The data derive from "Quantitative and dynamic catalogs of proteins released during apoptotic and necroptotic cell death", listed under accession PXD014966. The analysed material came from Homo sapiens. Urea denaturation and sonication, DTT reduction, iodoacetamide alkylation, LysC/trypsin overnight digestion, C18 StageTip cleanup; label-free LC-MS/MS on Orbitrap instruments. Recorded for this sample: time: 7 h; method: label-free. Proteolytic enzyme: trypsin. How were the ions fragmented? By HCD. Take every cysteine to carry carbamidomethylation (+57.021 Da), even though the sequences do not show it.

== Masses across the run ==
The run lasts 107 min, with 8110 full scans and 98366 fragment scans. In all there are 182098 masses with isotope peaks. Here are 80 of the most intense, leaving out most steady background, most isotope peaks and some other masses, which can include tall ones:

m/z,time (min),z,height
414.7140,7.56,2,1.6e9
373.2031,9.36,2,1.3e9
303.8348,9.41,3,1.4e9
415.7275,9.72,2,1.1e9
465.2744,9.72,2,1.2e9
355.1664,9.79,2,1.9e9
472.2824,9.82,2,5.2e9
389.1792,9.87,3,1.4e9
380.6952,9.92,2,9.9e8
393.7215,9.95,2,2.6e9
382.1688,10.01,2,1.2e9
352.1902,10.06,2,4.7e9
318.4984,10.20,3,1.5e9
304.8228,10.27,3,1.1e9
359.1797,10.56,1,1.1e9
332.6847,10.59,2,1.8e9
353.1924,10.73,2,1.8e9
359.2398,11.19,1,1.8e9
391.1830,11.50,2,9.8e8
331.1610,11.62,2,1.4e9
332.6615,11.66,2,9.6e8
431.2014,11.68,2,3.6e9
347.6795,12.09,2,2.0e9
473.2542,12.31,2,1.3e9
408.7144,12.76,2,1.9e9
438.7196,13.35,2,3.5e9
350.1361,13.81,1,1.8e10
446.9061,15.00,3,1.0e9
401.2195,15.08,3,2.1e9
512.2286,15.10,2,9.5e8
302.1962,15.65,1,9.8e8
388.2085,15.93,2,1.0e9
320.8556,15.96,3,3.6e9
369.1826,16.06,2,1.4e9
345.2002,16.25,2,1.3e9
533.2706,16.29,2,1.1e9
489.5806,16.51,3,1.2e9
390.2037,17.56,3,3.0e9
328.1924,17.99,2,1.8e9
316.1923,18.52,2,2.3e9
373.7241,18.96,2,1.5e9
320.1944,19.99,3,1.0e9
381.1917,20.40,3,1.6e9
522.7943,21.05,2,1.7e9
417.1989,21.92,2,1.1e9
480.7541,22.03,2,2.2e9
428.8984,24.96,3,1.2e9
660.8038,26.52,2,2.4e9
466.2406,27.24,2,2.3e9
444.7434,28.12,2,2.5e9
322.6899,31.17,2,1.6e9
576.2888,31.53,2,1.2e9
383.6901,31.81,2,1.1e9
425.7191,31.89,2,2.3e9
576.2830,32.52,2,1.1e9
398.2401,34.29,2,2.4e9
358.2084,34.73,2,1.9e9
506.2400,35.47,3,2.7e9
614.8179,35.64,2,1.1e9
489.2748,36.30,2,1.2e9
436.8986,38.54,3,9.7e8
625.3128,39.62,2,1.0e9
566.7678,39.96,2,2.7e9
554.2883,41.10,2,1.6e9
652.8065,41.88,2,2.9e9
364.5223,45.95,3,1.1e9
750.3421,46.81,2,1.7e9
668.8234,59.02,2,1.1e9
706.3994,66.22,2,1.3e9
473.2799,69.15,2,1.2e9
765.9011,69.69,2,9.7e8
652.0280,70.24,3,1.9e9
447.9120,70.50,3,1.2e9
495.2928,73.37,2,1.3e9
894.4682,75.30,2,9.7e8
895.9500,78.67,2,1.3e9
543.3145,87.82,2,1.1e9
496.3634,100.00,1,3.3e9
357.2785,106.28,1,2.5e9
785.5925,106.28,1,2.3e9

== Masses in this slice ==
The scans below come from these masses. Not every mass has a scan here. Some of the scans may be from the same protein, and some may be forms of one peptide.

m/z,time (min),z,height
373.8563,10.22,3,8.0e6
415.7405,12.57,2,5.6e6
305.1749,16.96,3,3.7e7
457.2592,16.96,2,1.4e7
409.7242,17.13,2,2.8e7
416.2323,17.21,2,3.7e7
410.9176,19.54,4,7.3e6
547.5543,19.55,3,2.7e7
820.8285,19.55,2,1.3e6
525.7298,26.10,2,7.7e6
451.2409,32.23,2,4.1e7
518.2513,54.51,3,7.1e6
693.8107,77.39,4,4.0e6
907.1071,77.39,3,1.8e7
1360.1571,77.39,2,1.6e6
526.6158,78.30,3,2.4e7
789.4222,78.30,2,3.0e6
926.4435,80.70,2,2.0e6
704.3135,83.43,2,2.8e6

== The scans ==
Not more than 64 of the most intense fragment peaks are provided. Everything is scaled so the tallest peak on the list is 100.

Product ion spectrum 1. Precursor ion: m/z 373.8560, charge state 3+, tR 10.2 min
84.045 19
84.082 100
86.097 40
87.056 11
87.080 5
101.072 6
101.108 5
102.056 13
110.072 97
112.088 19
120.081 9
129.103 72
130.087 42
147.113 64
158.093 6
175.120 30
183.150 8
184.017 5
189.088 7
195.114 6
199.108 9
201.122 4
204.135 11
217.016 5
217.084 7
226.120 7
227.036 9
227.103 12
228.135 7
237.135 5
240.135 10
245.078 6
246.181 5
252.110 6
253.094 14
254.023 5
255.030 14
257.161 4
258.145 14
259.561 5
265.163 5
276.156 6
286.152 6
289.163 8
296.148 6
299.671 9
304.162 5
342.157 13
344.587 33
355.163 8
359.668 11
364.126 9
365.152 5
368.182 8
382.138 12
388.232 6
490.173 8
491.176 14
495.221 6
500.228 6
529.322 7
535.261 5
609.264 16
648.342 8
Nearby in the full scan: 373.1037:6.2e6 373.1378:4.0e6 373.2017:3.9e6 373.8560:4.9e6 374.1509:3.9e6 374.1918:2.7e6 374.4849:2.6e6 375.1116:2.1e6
Fragment ions: 147.113 is y(1) +K, 253.094 is b(2) +HD, 382.138 is b(3) +E, 495.221 is b(4) +I, 609.264 is b(5) +N, 129.103 is y(1)-H2O, 130.087 is y(1)-NH3, 257.161 is y(2)-H2O, 258.145 is y(2)-NH3, 364.126 is b(3)-H2O, 365.152 is b(6)-NH3++, 368.182 is p-NH3+++, 84.045 is immonium E-H2O, 84.082 is immonium K-NH3, 86.097 is immonium L/I, 87.056 is immonium N, 101.072 is immonium Q, 101.108 is immonium K, 102.056 is immonium E, 110.072 is immonium H
Sequence: HDEINHVQK (near certain)
Source protein: Histone acetyltransferase KAT8 (KAT8, Q9H7Z6)

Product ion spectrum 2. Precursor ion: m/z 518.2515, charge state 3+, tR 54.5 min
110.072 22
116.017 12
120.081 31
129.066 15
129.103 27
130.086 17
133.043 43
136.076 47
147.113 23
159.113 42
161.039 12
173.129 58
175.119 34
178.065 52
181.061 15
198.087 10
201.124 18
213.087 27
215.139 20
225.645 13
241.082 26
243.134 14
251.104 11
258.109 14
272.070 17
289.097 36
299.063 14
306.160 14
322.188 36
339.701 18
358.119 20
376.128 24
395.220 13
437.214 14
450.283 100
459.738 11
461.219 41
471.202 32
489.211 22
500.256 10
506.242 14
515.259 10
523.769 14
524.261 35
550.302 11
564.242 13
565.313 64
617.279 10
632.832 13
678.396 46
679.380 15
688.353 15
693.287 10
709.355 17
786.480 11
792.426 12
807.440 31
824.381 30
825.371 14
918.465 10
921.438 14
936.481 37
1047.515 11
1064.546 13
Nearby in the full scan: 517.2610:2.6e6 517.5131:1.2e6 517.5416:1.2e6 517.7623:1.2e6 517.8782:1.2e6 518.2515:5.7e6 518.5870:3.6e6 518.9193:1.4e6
Fragment ions: 147.113 is y(1) +K, 450.283 is y(3) +FR, 225.645 is y(3)++, 565.313 is y(4) +D, 678.396 is y(5) +L, 339.701 is y(5)++, 807.440 is y(6) +E, 936.481 is y(7) +E, 1064.546 is y(8) +Q, 632.832 is y(10)++ +SL, 289.097 is b(2) +CQ, 376.128 is b(3) +S, 489.211 is b(4) +L, 617.279 is b(5) +Q, 129.103 is y(1)-H2O, 130.086 is y(1)-NH3, 395.220 is y(6)-H2O++, 918.465 is y(7)-H2O, 459.738 is y(7)-H2O++, 1047.515 is y(8)-NH3, 523.769 is y(8)-H2O++, 524.261 is y(8)-NH3++, 688.353 is y(11)-NH3++, 272.070 is b(2)-NH3, 358.119 is b(3)-H2O, 471.202 is b(4)-H2O, 133.043 is a(1), 461.219 is a(4), 173.129 is SL-CO internal, 201.124 is SL internal, 215.139 is EL-CO internal, 243.134 is EL internal, 258.109 is QE internal, 120.081 is immonium F
Sequence: CQSLQEELDFRK (near certain)
Source protein: Lamin-B2 (LMNB2, Q03252)

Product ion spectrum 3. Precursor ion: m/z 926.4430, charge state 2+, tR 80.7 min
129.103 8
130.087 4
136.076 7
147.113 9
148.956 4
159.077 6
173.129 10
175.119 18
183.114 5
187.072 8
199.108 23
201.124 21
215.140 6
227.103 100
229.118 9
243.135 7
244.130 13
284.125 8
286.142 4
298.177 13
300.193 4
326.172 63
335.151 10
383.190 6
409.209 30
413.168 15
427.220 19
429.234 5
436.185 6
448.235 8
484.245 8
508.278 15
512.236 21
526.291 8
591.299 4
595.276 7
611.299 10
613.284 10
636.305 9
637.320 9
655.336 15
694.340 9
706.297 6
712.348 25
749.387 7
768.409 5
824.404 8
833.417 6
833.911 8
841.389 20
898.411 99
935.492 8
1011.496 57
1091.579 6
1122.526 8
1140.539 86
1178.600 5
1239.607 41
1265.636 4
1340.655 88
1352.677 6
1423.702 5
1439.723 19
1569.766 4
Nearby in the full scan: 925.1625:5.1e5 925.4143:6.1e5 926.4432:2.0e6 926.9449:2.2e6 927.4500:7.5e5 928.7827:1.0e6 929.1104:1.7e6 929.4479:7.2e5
Fragment ions: 175.119 is y(1) +R, 335.151 is y(2) +C, 448.235 is y(3) +L, 611.299 is y(4) +Y, 898.411 is y(7) +GET, 1239.607 is y(10) +VEI, 1340.655 is y(11) +T, 1439.723 is y(12) +V, 833.417 is y(14)++ +PE, 187.072 is b(2) +GE, 284.125 is b(3) +P, 413.168 is b(4) +E, 512.236 is b(5) +V, 613.284 is b(6) +T, 712.348 is b(7) +V, 841.389 is b(8) +E, 1011.496 is b(10) +IG, 1140.539 is b(11) +E, 824.404 is y(14)-H2O++, 595.276 is b(6)-H2O, 694.340 is b(7)-H2O, 1122.526 is b(11)-H2O, 159.077 is a(2), 484.245 is a(5), 173.129 is VT-CO internal, 183.114 is VT-H2O internal, 199.108 is EP-CO internal, 201.124 is VT internal, 215.140 is EI-CO internal, 227.103 is EP internal, 229.118 is EV internal, 243.135 is EI internal, 300.193 is VTV internal, 326.172 is PEV internal, 427.220 is PEVT internal, 429.234 is EVTV internal, 526.291 is PEVTV internal, 655.336 is PEVTVE internal, 136.076 is immonium Y
Sequence: GEPEVTVEIGETYLCR (near certain)
Source protein: Histone acetyltransferase KAT8 (KAT8, Q9H7Z6)

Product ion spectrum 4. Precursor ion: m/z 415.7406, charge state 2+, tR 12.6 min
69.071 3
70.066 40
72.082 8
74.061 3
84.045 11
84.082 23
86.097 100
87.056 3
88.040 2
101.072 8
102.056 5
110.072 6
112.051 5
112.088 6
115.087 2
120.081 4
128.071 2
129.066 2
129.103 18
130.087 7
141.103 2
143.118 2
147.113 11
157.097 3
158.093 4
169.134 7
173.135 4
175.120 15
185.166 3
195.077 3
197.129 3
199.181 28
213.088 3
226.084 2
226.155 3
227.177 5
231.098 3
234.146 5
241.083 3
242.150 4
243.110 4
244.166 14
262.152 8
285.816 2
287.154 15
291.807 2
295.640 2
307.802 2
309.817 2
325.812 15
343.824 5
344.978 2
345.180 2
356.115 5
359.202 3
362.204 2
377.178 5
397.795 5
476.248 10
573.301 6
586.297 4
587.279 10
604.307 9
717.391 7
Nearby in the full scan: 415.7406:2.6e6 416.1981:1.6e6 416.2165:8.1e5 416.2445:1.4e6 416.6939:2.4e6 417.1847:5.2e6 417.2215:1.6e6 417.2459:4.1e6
Fragment ions: 147.113 is y(1) +K, 234.146 is y(2) +S, 362.204 is y(3) +Q, 476.248 is y(4) +N, 604.307 is y(5) +Q, 717.391 is y(6) +L, 359.202 is y(6)++, 227.177 is b(2) +IL, 129.103 is y(1)-H2O, 130.087 is y(1)-NH3, 345.180 is y(3)-NH3, 586.297 is y(5)-H2O, 587.279 is y(5)-NH3, 199.181 is a(2), 84.045 is immonium Q-NH3, 84.082 is immonium K-NH3, 86.097 is immonium L/I, 87.056 is immonium N, 101.072 is immonium Q
Sequence: ILQNQSK (near certain)
Source protein: Kinetochore-associated protein DSN1 homolog (DSN1, Q9H410)

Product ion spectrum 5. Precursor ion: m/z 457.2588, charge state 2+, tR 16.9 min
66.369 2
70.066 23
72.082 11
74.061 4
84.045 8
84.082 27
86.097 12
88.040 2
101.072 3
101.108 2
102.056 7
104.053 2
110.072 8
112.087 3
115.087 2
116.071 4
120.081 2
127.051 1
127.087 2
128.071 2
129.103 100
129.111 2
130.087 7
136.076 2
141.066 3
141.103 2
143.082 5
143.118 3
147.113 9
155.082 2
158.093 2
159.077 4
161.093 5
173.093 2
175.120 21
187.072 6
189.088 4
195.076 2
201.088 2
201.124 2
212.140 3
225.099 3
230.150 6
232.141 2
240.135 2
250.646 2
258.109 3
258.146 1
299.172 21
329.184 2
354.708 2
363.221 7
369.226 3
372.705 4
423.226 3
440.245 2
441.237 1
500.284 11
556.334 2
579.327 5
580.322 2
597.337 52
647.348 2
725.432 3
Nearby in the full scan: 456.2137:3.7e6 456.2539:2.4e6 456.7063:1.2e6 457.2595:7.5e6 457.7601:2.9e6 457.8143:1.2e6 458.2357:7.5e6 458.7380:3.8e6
Fragment ions: 175.120 is y(1) +R, 500.284 is y(4) +PLD, 250.646 is y(4)++, 597.337 is y(5) +P, 299.172 is y(5)++, 725.432 is y(6) +K, 363.221 is y(6)++, 189.088 is b(2) +ST, 158.093 is y(1)-NH3, 579.327 is y(5)-H2O, 354.708 is y(6)-NH3++, 161.093 is a(2), 423.226 is PPLD internal, 70.066 is immonium P, 74.061 is immonium T, 84.082 is immonium K-NH3, 86.097 is immonium L/I, 88.040 is immonium D, 101.108 is immonium K, 112.087 is immonium R-NH3
Sequence: STKPPLDR (very likely)
Source protein: Lymphocyte cytosolic protein 2 (LCP2, Q13094)

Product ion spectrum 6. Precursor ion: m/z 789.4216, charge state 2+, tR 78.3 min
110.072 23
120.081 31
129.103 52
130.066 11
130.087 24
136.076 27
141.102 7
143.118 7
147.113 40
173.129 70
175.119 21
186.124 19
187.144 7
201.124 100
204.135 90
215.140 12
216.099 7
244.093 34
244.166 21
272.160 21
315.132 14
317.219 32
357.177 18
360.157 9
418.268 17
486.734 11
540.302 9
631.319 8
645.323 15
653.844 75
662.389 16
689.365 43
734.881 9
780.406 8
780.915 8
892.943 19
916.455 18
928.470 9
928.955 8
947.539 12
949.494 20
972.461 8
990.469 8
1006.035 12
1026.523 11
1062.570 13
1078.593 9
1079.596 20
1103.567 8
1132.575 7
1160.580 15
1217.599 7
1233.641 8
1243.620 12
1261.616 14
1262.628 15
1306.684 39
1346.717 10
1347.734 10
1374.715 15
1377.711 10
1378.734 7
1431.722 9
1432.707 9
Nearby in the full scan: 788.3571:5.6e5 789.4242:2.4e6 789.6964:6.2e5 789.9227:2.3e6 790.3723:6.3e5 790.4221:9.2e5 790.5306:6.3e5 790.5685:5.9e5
Fragment ions: 147.113 is y(1) +K, 204.135 is y(2) +G, 317.219 is y(3) +L, 418.268 is y(4) +T, 662.389 is y(6) +PF, 947.539 is y(8) +RE, 1062.570 is y(9) +D, 1306.684 is y(11) +PF, 653.844 is y(11)++, 1377.711 is y(12) +A, 689.365 is y(12)++, 201.124 is b(2) +SL, 272.160 is b(3) +A, 916.455 is b(8), 1160.580 is b(10) +PF, 1261.616 is b(11) +T, 1374.715 is b(12) +L, 1431.722 is b(13) +G, 129.103 is y(1)-H2O, 130.087 is y(1)-NH3, 186.124 is y(2)-H2O, 1243.620 is b(11)-H2O, 173.129 is a(2), 244.166 is a(3), 1132.575 is a(10), 1346.717 is a(12), 780.915 is p-NH3++, 187.144 is TL-CO internal, 215.140 is TL internal, 360.157 is PFD internal, 120.081 is immonium F, 1262.628 is b(11) M+1
Sequence: SLAPFDREPFTLGK (near certain)
Source protein: Lymphocyte cytosolic protein 2 (LCP2, Q13094)

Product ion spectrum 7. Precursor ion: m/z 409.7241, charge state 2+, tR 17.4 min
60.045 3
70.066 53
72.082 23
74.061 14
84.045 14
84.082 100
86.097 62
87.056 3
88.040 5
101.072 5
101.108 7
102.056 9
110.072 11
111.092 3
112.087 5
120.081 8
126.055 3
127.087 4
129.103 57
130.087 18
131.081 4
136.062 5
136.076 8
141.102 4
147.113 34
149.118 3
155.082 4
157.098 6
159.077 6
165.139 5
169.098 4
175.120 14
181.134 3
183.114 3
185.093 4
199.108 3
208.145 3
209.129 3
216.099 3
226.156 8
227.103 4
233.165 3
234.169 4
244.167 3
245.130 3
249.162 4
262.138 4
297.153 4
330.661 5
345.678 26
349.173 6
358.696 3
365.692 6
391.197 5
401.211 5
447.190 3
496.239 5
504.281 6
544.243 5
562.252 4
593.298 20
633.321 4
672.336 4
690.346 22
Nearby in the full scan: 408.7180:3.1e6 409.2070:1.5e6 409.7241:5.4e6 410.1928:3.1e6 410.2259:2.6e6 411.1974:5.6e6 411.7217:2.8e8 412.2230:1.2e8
Fragment ions: 147.113 is y(1) +K, 262.138 is y(2) +D, 349.173 is y(3) +S, 496.239 is y(4) +F, 593.298 is y(5) +P, 297.153 is y(5)++, 690.346 is y(6) +P, 345.678 is y(6)++, 226.156 is b(2) +KP, 672.336 is b(6), 129.103 is y(1)-H2O, 130.087 is y(1)-NH3, 208.145 is b(2)-H2O, 209.129 is b(2)-NH3, 101.108 is a(1), 401.211 is p-NH3++, 447.190 is PFSD internal, 544.243 is PPFSD internal, 60.045 is immonium S, 70.066 is immonium P, 84.082 is immonium K-NH3, 88.040 is immonium D, 120.081 is immonium F
Sequence: KPPFSDK (near certain)
Source protein: Lymphocyte cytosolic protein 2 (LCP2, Q13094)

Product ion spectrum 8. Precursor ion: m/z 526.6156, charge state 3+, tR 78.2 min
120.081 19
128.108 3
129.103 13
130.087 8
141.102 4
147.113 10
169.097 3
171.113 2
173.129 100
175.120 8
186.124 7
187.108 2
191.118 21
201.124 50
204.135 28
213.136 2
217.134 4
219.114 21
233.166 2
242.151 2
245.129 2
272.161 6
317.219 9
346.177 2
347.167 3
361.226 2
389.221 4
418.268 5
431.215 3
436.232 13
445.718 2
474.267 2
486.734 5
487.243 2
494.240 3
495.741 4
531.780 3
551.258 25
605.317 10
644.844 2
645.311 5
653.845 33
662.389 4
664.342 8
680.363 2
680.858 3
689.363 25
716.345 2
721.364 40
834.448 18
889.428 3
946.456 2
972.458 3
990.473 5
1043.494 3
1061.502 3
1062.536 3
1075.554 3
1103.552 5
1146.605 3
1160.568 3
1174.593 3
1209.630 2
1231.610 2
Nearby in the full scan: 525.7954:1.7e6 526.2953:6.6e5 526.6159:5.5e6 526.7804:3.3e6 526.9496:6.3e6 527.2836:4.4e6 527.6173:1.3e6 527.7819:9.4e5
Same neutral mass as scan 6, at another charge and at about the same time. The peaks in common include scan 6's b(10), y(1), y(2), y(3), y(4), y(6), y(11)++ and y(12)++.
Fragment ions: 147.113 is y(1) +K, 204.135 is y(2) +G, 317.219 is y(3) +L, 418.268 is y(4) +T, 662.389 is y(6) +PF, 474.267 is y(8)++ +RE, 531.780 is y(9)++ +D, 1209.630 is y(10) +F, 605.317 is y(10)++, 653.845 is y(11)++ +P, 436.232 is y(11)+++, 689.363 is y(12)++ +A, 201.124 is b(2) +SL, 272.161 is b(3) +A, 1160.568 is b(10), 129.103 is y(1)-H2O, 130.087 is y(1)-NH3, 186.124 is y(2)-H2O, 187.108 is y(2)-NH3, 644.844 is y(11)-H2O++, 680.363 is y(12)-H2O++, 173.129 is a(2), 141.102 is AP-CO internal, 169.097 is AP internal, 171.113 is LG internal, 217.134 is PF-CO internal, 245.129 is PF internal, 346.177 is PFT internal, 120.081 is immonium F
Sequence: SLAPFDREPFTLGK (near certain)
Source protein: Lymphocyte cytosolic protein 2 (LCP2, Q13094)
Probably co-isolated: AFIGIGFGDR, 2+, precursor 526.78. Ions: 175.120 is y(1), 219.114 is b(2), 347.167 is y(3), 389.221 is b(4), 494.240 is y(4), 551.258 is y(5), 664.342 is y(6), 721.364 is y(7), 834.448 is y(8)

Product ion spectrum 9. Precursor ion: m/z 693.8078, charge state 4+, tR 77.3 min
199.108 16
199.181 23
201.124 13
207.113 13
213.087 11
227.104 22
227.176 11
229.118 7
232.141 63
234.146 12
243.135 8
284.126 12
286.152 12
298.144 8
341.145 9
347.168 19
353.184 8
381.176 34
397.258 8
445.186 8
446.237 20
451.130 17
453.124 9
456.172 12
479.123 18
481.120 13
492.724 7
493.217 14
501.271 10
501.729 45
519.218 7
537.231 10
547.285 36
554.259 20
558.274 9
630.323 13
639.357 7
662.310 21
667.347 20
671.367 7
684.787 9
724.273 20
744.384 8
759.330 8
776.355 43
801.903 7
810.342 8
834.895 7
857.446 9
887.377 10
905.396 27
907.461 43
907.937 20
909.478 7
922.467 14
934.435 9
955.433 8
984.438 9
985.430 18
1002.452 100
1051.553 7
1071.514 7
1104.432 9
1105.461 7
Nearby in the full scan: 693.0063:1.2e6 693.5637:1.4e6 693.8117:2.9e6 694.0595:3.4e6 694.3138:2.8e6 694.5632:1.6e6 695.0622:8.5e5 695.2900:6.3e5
Fragment ions: 232.141 is y(2) +GR, 347.168 is y(3) +D, 446.237 is y(4) +V, 547.285 is y(5) +T, 662.310 is y(6) +D, 776.355 is y(7) +N, 905.396 is y(8) +E, 1002.452 is y(9) +P, 501.729 is y(9)++, 558.274 is y(10)++ +I, 834.895 is y(16)++, 227.176 is b(2) +LL, 724.273 is b(6), 759.330 is y(7)-NH3, 984.438 is y(9)-H2O, 985.430 is y(9)-NH3, 492.724 is y(9)-H2O++, 493.217 is y(9)-NH3++, 199.181 is a(2), 199.108 is EP-CO internal, 201.124 is SL internal, 227.104 is EP internal, 229.118 is LD internal, 284.126 is PGE internal, 341.145 is PEN internal, 381.176 is PPGE internal, 456.172 is PEND internal, 554.259 is PGPSTN internal
Sequence: LLDSLEPPGEPGPSTNIPENDTVDGR with an iron(III) ion in place of three protons (+52.911 Da); the site is not settled (toss-up)
Source protein: Protein TFG (TFG, Q92734), if the peptide is right

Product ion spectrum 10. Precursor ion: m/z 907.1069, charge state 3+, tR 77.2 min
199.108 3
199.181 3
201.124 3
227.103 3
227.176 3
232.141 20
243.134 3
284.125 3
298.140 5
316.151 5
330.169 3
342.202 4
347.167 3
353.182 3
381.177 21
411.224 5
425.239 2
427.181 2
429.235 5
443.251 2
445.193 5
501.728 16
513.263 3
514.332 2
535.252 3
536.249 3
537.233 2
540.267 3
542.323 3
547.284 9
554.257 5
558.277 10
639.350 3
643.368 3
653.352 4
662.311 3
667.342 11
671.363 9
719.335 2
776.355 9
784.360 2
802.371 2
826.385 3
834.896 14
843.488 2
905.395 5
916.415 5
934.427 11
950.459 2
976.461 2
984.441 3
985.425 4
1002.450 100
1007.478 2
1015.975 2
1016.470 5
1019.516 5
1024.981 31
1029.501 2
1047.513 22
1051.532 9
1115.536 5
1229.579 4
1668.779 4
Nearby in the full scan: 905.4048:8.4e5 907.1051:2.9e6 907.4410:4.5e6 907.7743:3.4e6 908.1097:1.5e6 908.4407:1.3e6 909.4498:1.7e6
Fragment ions: 232.141 is y(2) +GR, 347.167 is y(3) +D, 547.284 is y(5) +TV, 662.311 is y(6) +D, 776.355 is y(7) +N, 905.395 is y(8) +E, 1002.450 is y(9) +P, 501.728 is y(9)++, 1115.536 is y(10) +I, 1229.579 is y(11) +N, 1668.779 is y(16), 834.896 is y(16)++, 976.461 is y(19)++ +PGE, 1024.981 is y(20)++ +P, 227.176 is b(2) +LL, 342.202 is b(3) +D, 429.235 is b(4) +S, 542.323 is b(5) +L, 671.363 is b(6) +E, 1051.532 is b(10), 984.441 is y(9)-H2O, 985.425 is y(9)-NH3, 826.385 is y(16)-NH3++, 1015.975 is y(20)-H2O++, 1016.470 is y(20)-NH3++, 411.224 is b(4)-H2O, 653.352 is b(6)-H2O, 199.181 is a(2), 643.368 is a(6), 199.108 is EP-CO internal, 201.124 is SL internal, 227.103 is EP internal, 243.134 is LE internal, 284.125 is PGE internal, 298.140 is LDS-H2O internal, 316.151 is LDS internal, 330.169 is SLE internal, 381.177 is EPPG internal, 445.193 is DSLE internal, 535.252 is PPGEPG internal, 554.257 is PGPSTN internal
Sequence: LLDSLEPPGEPGPSTNIPENDTVDGR (near certain)
Source protein: Protein TFG (TFG, Q92734)

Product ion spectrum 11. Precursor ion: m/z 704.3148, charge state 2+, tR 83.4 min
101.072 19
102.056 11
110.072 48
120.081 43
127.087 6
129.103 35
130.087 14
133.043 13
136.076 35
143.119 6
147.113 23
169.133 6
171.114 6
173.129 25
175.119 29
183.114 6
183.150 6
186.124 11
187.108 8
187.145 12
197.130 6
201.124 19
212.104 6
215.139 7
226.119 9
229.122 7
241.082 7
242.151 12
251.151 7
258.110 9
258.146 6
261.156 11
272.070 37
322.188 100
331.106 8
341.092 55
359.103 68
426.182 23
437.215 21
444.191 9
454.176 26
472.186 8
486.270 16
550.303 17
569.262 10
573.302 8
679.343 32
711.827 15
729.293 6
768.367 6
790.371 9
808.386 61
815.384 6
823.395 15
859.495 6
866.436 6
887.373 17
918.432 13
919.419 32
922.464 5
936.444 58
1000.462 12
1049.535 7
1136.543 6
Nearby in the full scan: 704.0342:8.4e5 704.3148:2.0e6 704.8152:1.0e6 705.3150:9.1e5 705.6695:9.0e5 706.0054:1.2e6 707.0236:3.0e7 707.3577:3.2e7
Fragment ions: 175.119 is y(1) +R, 322.188 is y(2) +F, 437.215 is y(3) +D, 550.303 is y(4) +L, 679.343 is y(5) +E, 808.386 is y(6) +E, 936.444 is y(7) +Q, 1049.535 is y(8) +L, 272.070 is b(2) +CQ(-nh3), 359.103 is b(3) +S, 472.186 is b(4) +L, 729.293 is b(6) +QE, 790.371 is y(6)-H2O, 918.432 is y(7)-H2O, 919.419 is y(7)-NH3, 341.092 is b(3)-H2O, 454.176 is b(4)-H2O, 133.043 is a(1), 331.106 is a(3), 444.191 is a(4), 173.129 is SL-CO internal, 183.114 is SL-H2O internal, 201.124 is SL internal, 242.151 is LQ internal, 258.110 is QE internal, 101.072 is immonium Q, 102.056 is immonium E, 120.081 is immonium F
Sequence: CQ(-nh3)SLQEELDFR (likely)
Source protein: Lamin-B2 (LMNB2, Q03252), if the peptide is right

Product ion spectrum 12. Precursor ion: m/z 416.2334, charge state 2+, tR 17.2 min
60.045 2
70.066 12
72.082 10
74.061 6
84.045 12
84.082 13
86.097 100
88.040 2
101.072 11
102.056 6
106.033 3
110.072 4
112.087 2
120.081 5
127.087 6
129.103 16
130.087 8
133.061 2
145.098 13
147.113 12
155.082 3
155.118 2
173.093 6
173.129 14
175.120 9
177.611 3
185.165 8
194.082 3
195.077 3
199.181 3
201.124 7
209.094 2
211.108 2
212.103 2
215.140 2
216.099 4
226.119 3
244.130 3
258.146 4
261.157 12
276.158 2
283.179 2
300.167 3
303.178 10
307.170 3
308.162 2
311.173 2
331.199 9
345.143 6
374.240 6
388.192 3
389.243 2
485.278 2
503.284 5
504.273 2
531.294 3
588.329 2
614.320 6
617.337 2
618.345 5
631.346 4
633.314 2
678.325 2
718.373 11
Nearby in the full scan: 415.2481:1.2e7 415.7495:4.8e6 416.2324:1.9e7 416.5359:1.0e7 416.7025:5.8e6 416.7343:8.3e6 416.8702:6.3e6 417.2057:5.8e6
Fragment ions: 147.113 is y(1) +K, 261.157 is y(2) +N, 374.240 is y(3) +I, 503.284 is y(4) +E, 631.346 is y(5) +Q, 718.373 is y(6) +S, 201.124 is b(2) +LS, 129.103 is y(1)-H2O, 130.087 is y(1)-NH3, 244.130 is y(2)-NH3, 485.278 is y(4)-H2O, 614.320 is y(5)-NH3, 307.170 is y(5)-H2O++, 311.173 is b(3)-H2O, 173.129 is a(2), 216.099 is SQ internal, 345.143 is SQE internal, 60.045 is immonium S, 84.045 is immonium E-H2O, 84.082 is immonium K-NH3, 86.097 is immonium L/I, 101.072 is immonium Q, 102.056 is immonium E
Sequence: LSQEINK (near certain)
Source protein: Lymphocyte cytosolic protein 2 (LCP2, Q13094)

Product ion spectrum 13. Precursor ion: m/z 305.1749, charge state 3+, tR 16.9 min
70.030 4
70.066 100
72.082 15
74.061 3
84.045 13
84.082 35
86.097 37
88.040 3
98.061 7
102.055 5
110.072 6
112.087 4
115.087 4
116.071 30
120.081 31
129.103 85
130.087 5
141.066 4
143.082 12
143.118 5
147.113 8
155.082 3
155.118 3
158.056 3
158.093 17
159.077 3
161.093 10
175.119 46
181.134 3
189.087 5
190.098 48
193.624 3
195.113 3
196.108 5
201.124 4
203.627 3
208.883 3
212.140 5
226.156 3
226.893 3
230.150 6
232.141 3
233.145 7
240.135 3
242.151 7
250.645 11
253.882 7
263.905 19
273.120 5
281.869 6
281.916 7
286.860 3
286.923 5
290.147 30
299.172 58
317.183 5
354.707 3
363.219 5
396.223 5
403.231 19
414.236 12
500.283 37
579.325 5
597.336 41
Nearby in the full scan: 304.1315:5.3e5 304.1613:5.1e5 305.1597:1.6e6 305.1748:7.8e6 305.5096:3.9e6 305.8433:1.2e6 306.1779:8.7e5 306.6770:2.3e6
Same neutral mass as scan 5, in a different charge state and at about the same time. Shared peaks include scan 5's b(2), y(1), y(4), y(4)++, y(5), y(5)++ and y(6)++.
Fragment ions: 175.119 is y(1) +R, 290.147 is y(2) +D, 403.231 is y(3) +L, 500.283 is y(4) +P, 250.645 is y(4)++, 597.336 is y(5) +P, 299.172 is y(5)++, 363.219 is y(6)++ +K, 189.087 is b(2) +ST, 317.183 is b(3) +K, 414.236 is b(4) +P, 158.093 is y(1)-NH3, 273.120 is y(2)-NH3, 579.325 is y(5)-H2O, 354.707 is y(6)-NH3++, 396.223 is b(4)-H2O, 161.093 is a(2), 195.113 is PP internal, 212.140 is TK-H2O internal, 226.156 is KP internal, 230.150 is TK internal, 70.066 is immonium P, 74.061 is immonium T, 84.082 is immonium K-NH3, 86.097 is immonium L/I, 88.040 is immonium D, 112.087 is immonium R-NH3
Sequence: STKPPLDR (near certain)
Source protein: Lymphocyte cytosolic protein 2 (LCP2, Q13094)

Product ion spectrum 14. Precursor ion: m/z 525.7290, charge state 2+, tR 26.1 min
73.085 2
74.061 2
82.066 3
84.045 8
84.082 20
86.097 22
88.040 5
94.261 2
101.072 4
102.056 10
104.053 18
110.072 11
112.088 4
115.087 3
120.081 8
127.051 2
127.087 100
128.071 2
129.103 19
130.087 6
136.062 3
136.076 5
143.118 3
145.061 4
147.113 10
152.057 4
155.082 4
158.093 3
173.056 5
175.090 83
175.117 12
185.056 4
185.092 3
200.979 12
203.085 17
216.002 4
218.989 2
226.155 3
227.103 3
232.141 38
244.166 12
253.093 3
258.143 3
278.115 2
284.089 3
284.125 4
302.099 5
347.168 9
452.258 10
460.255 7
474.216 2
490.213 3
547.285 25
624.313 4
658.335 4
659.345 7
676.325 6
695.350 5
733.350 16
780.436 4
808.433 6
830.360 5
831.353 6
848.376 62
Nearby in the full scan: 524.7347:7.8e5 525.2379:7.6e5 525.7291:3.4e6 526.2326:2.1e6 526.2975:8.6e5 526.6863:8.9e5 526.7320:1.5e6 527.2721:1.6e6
Fragment ions: no assignments
Sequence: no confident match

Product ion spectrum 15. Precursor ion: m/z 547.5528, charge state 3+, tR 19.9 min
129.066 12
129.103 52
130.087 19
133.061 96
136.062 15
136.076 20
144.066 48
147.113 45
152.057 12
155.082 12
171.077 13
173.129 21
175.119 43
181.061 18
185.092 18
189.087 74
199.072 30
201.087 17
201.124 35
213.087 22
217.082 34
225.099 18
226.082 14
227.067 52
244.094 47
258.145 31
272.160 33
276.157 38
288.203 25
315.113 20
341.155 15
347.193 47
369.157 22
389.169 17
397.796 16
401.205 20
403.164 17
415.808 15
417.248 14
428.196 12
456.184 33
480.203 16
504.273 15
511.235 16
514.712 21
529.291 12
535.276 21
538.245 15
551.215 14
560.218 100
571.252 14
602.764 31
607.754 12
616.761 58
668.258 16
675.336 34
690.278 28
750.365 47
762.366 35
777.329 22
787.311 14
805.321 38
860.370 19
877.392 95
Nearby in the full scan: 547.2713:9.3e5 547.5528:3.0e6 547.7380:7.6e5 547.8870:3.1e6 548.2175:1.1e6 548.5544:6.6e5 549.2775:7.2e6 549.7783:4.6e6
Fragment ions: 133.061 is y(1) +N, 369.157 is b(4), 456.184 is b(5) +S, 668.258 is b(7) +PD, 805.321 is b(8) +H, 403.164 is b(8)++, 480.203 is b(10)++ +PG, 560.218 is b(11)++ +C, 616.761 is b(12)++ +L, 690.278 is b(13)++ +M(ox), 244.094 is y(2)-H2O, 787.311 is b(8)-H2O, 551.215 is b(11)-H2O++, 607.754 is b(12)-H2O++, 341.155 is a(4), 777.329 is a(8), 315.113 is PGC internal, 428.196 is PGCL internal
Sequence: GSSHSPDHPGCLM(ox)EN (near certain)
Source protein: Snurportin-1 (SNUPN, O95149)

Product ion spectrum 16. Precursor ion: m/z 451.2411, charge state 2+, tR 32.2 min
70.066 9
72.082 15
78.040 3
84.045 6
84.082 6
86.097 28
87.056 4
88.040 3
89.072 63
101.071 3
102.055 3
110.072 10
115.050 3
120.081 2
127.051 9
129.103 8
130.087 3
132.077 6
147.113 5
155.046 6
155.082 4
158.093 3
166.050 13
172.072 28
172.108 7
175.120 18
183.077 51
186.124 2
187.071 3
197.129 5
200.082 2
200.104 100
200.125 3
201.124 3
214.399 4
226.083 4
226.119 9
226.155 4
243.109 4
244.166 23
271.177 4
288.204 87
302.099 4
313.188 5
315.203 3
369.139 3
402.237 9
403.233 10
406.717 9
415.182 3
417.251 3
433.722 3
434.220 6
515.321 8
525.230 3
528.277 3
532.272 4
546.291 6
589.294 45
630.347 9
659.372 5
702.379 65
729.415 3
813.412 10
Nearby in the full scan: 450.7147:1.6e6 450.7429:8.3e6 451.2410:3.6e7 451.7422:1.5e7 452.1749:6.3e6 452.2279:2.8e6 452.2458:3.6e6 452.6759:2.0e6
Fragment ions: 175.120 is y(1) +R, 288.204 is y(2) +I, 403.233 is y(3) +D, 532.272 is y(4) +E, 589.294 is y(5) +G, 702.379 is y(6) +L, 200.104 is b(2) +AQ, 313.188 is b(3) +L, 158.093 is y(1)-NH3, 271.177 is y(2)-NH3, 813.412 is y(7)-NH3, 406.717 is y(7)-H2O++, 183.077 is b(2)-NH3, 172.108 is a(2), 187.071 is GE internal, 302.099 is GED internal, 415.182 is LGED internal, 84.045 is immonium E-H2O, 86.097 is immonium L/I, 88.040 is immonium D, 101.071 is immonium Q, 102.055 is immonium E
Sequence: AQLGEDIR (very likely)
Source protein: Protein TFG (TFG, Q92734)

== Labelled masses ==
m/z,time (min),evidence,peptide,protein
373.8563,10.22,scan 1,HDEINHVQK,KAT8
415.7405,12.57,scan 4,ILQNQSK,DSN1
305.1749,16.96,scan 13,STKPPLDR,LCP2
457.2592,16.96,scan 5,STKPPLDR,LCP2
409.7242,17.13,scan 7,KPPFSDK,LCP2
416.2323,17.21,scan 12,LSQEINK,LCP2
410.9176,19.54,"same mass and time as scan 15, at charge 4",GSSHSPDHPGCLM(ox)EN,SNUPN
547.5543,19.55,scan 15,GSSHSPDHPGCLM(ox)EN,SNUPN
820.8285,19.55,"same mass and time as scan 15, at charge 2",GSSHSPDHPGCLM(ox)EN,SNUPN
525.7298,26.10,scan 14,unassigned,-
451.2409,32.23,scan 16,AQLGEDIR,TFG
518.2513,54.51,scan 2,CQSLQEELDFRK,LMNB2
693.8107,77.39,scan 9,"LLDSLEPPGEPGPSTNIPENDTVDGR and an iron(III) ion in place of three protons (+52.911 Da), position not fixed by the fragments (only a guess)","TFG, if the peptide is right"
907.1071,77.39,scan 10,LLDSLEPPGEPGPSTNIPENDTVDGR,TFG
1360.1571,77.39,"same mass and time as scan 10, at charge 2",LLDSLEPPGEPGPSTNIPENDTVDGR,TFG
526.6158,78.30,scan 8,SLAPFDREPFTLGK,LCP2
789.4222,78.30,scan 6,SLAPFDREPFTLGK,LCP2
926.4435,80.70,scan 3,GEPEVTVEIGETYLCR,KAT8
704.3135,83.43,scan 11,CQ(-nh3)SLQEELDFR (uncertain),"LMNB2, if the peptide is right"

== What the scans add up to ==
- Scans 1 and 3: 2 peptides of Histone acetyltransferase KAT8 (KAT8, Q9H7Z6). These scans cover residues 49-64 and 146-154 of its 458 residues.
- Scans 5, 6, 7, 8, 12 and 13: 4 peptides of Lymphocyte cytosolic protein 2 (LCP2, Q13094). These scans cover residues 68-74 and 238-266 of its 533 residues.
- Scans 10 and 16: 2 peptides of Protein TFG (TFG, Q92734). These scans cover residues 15-22 and 119-144 of its 400 residues. Scan 9 may belong here too.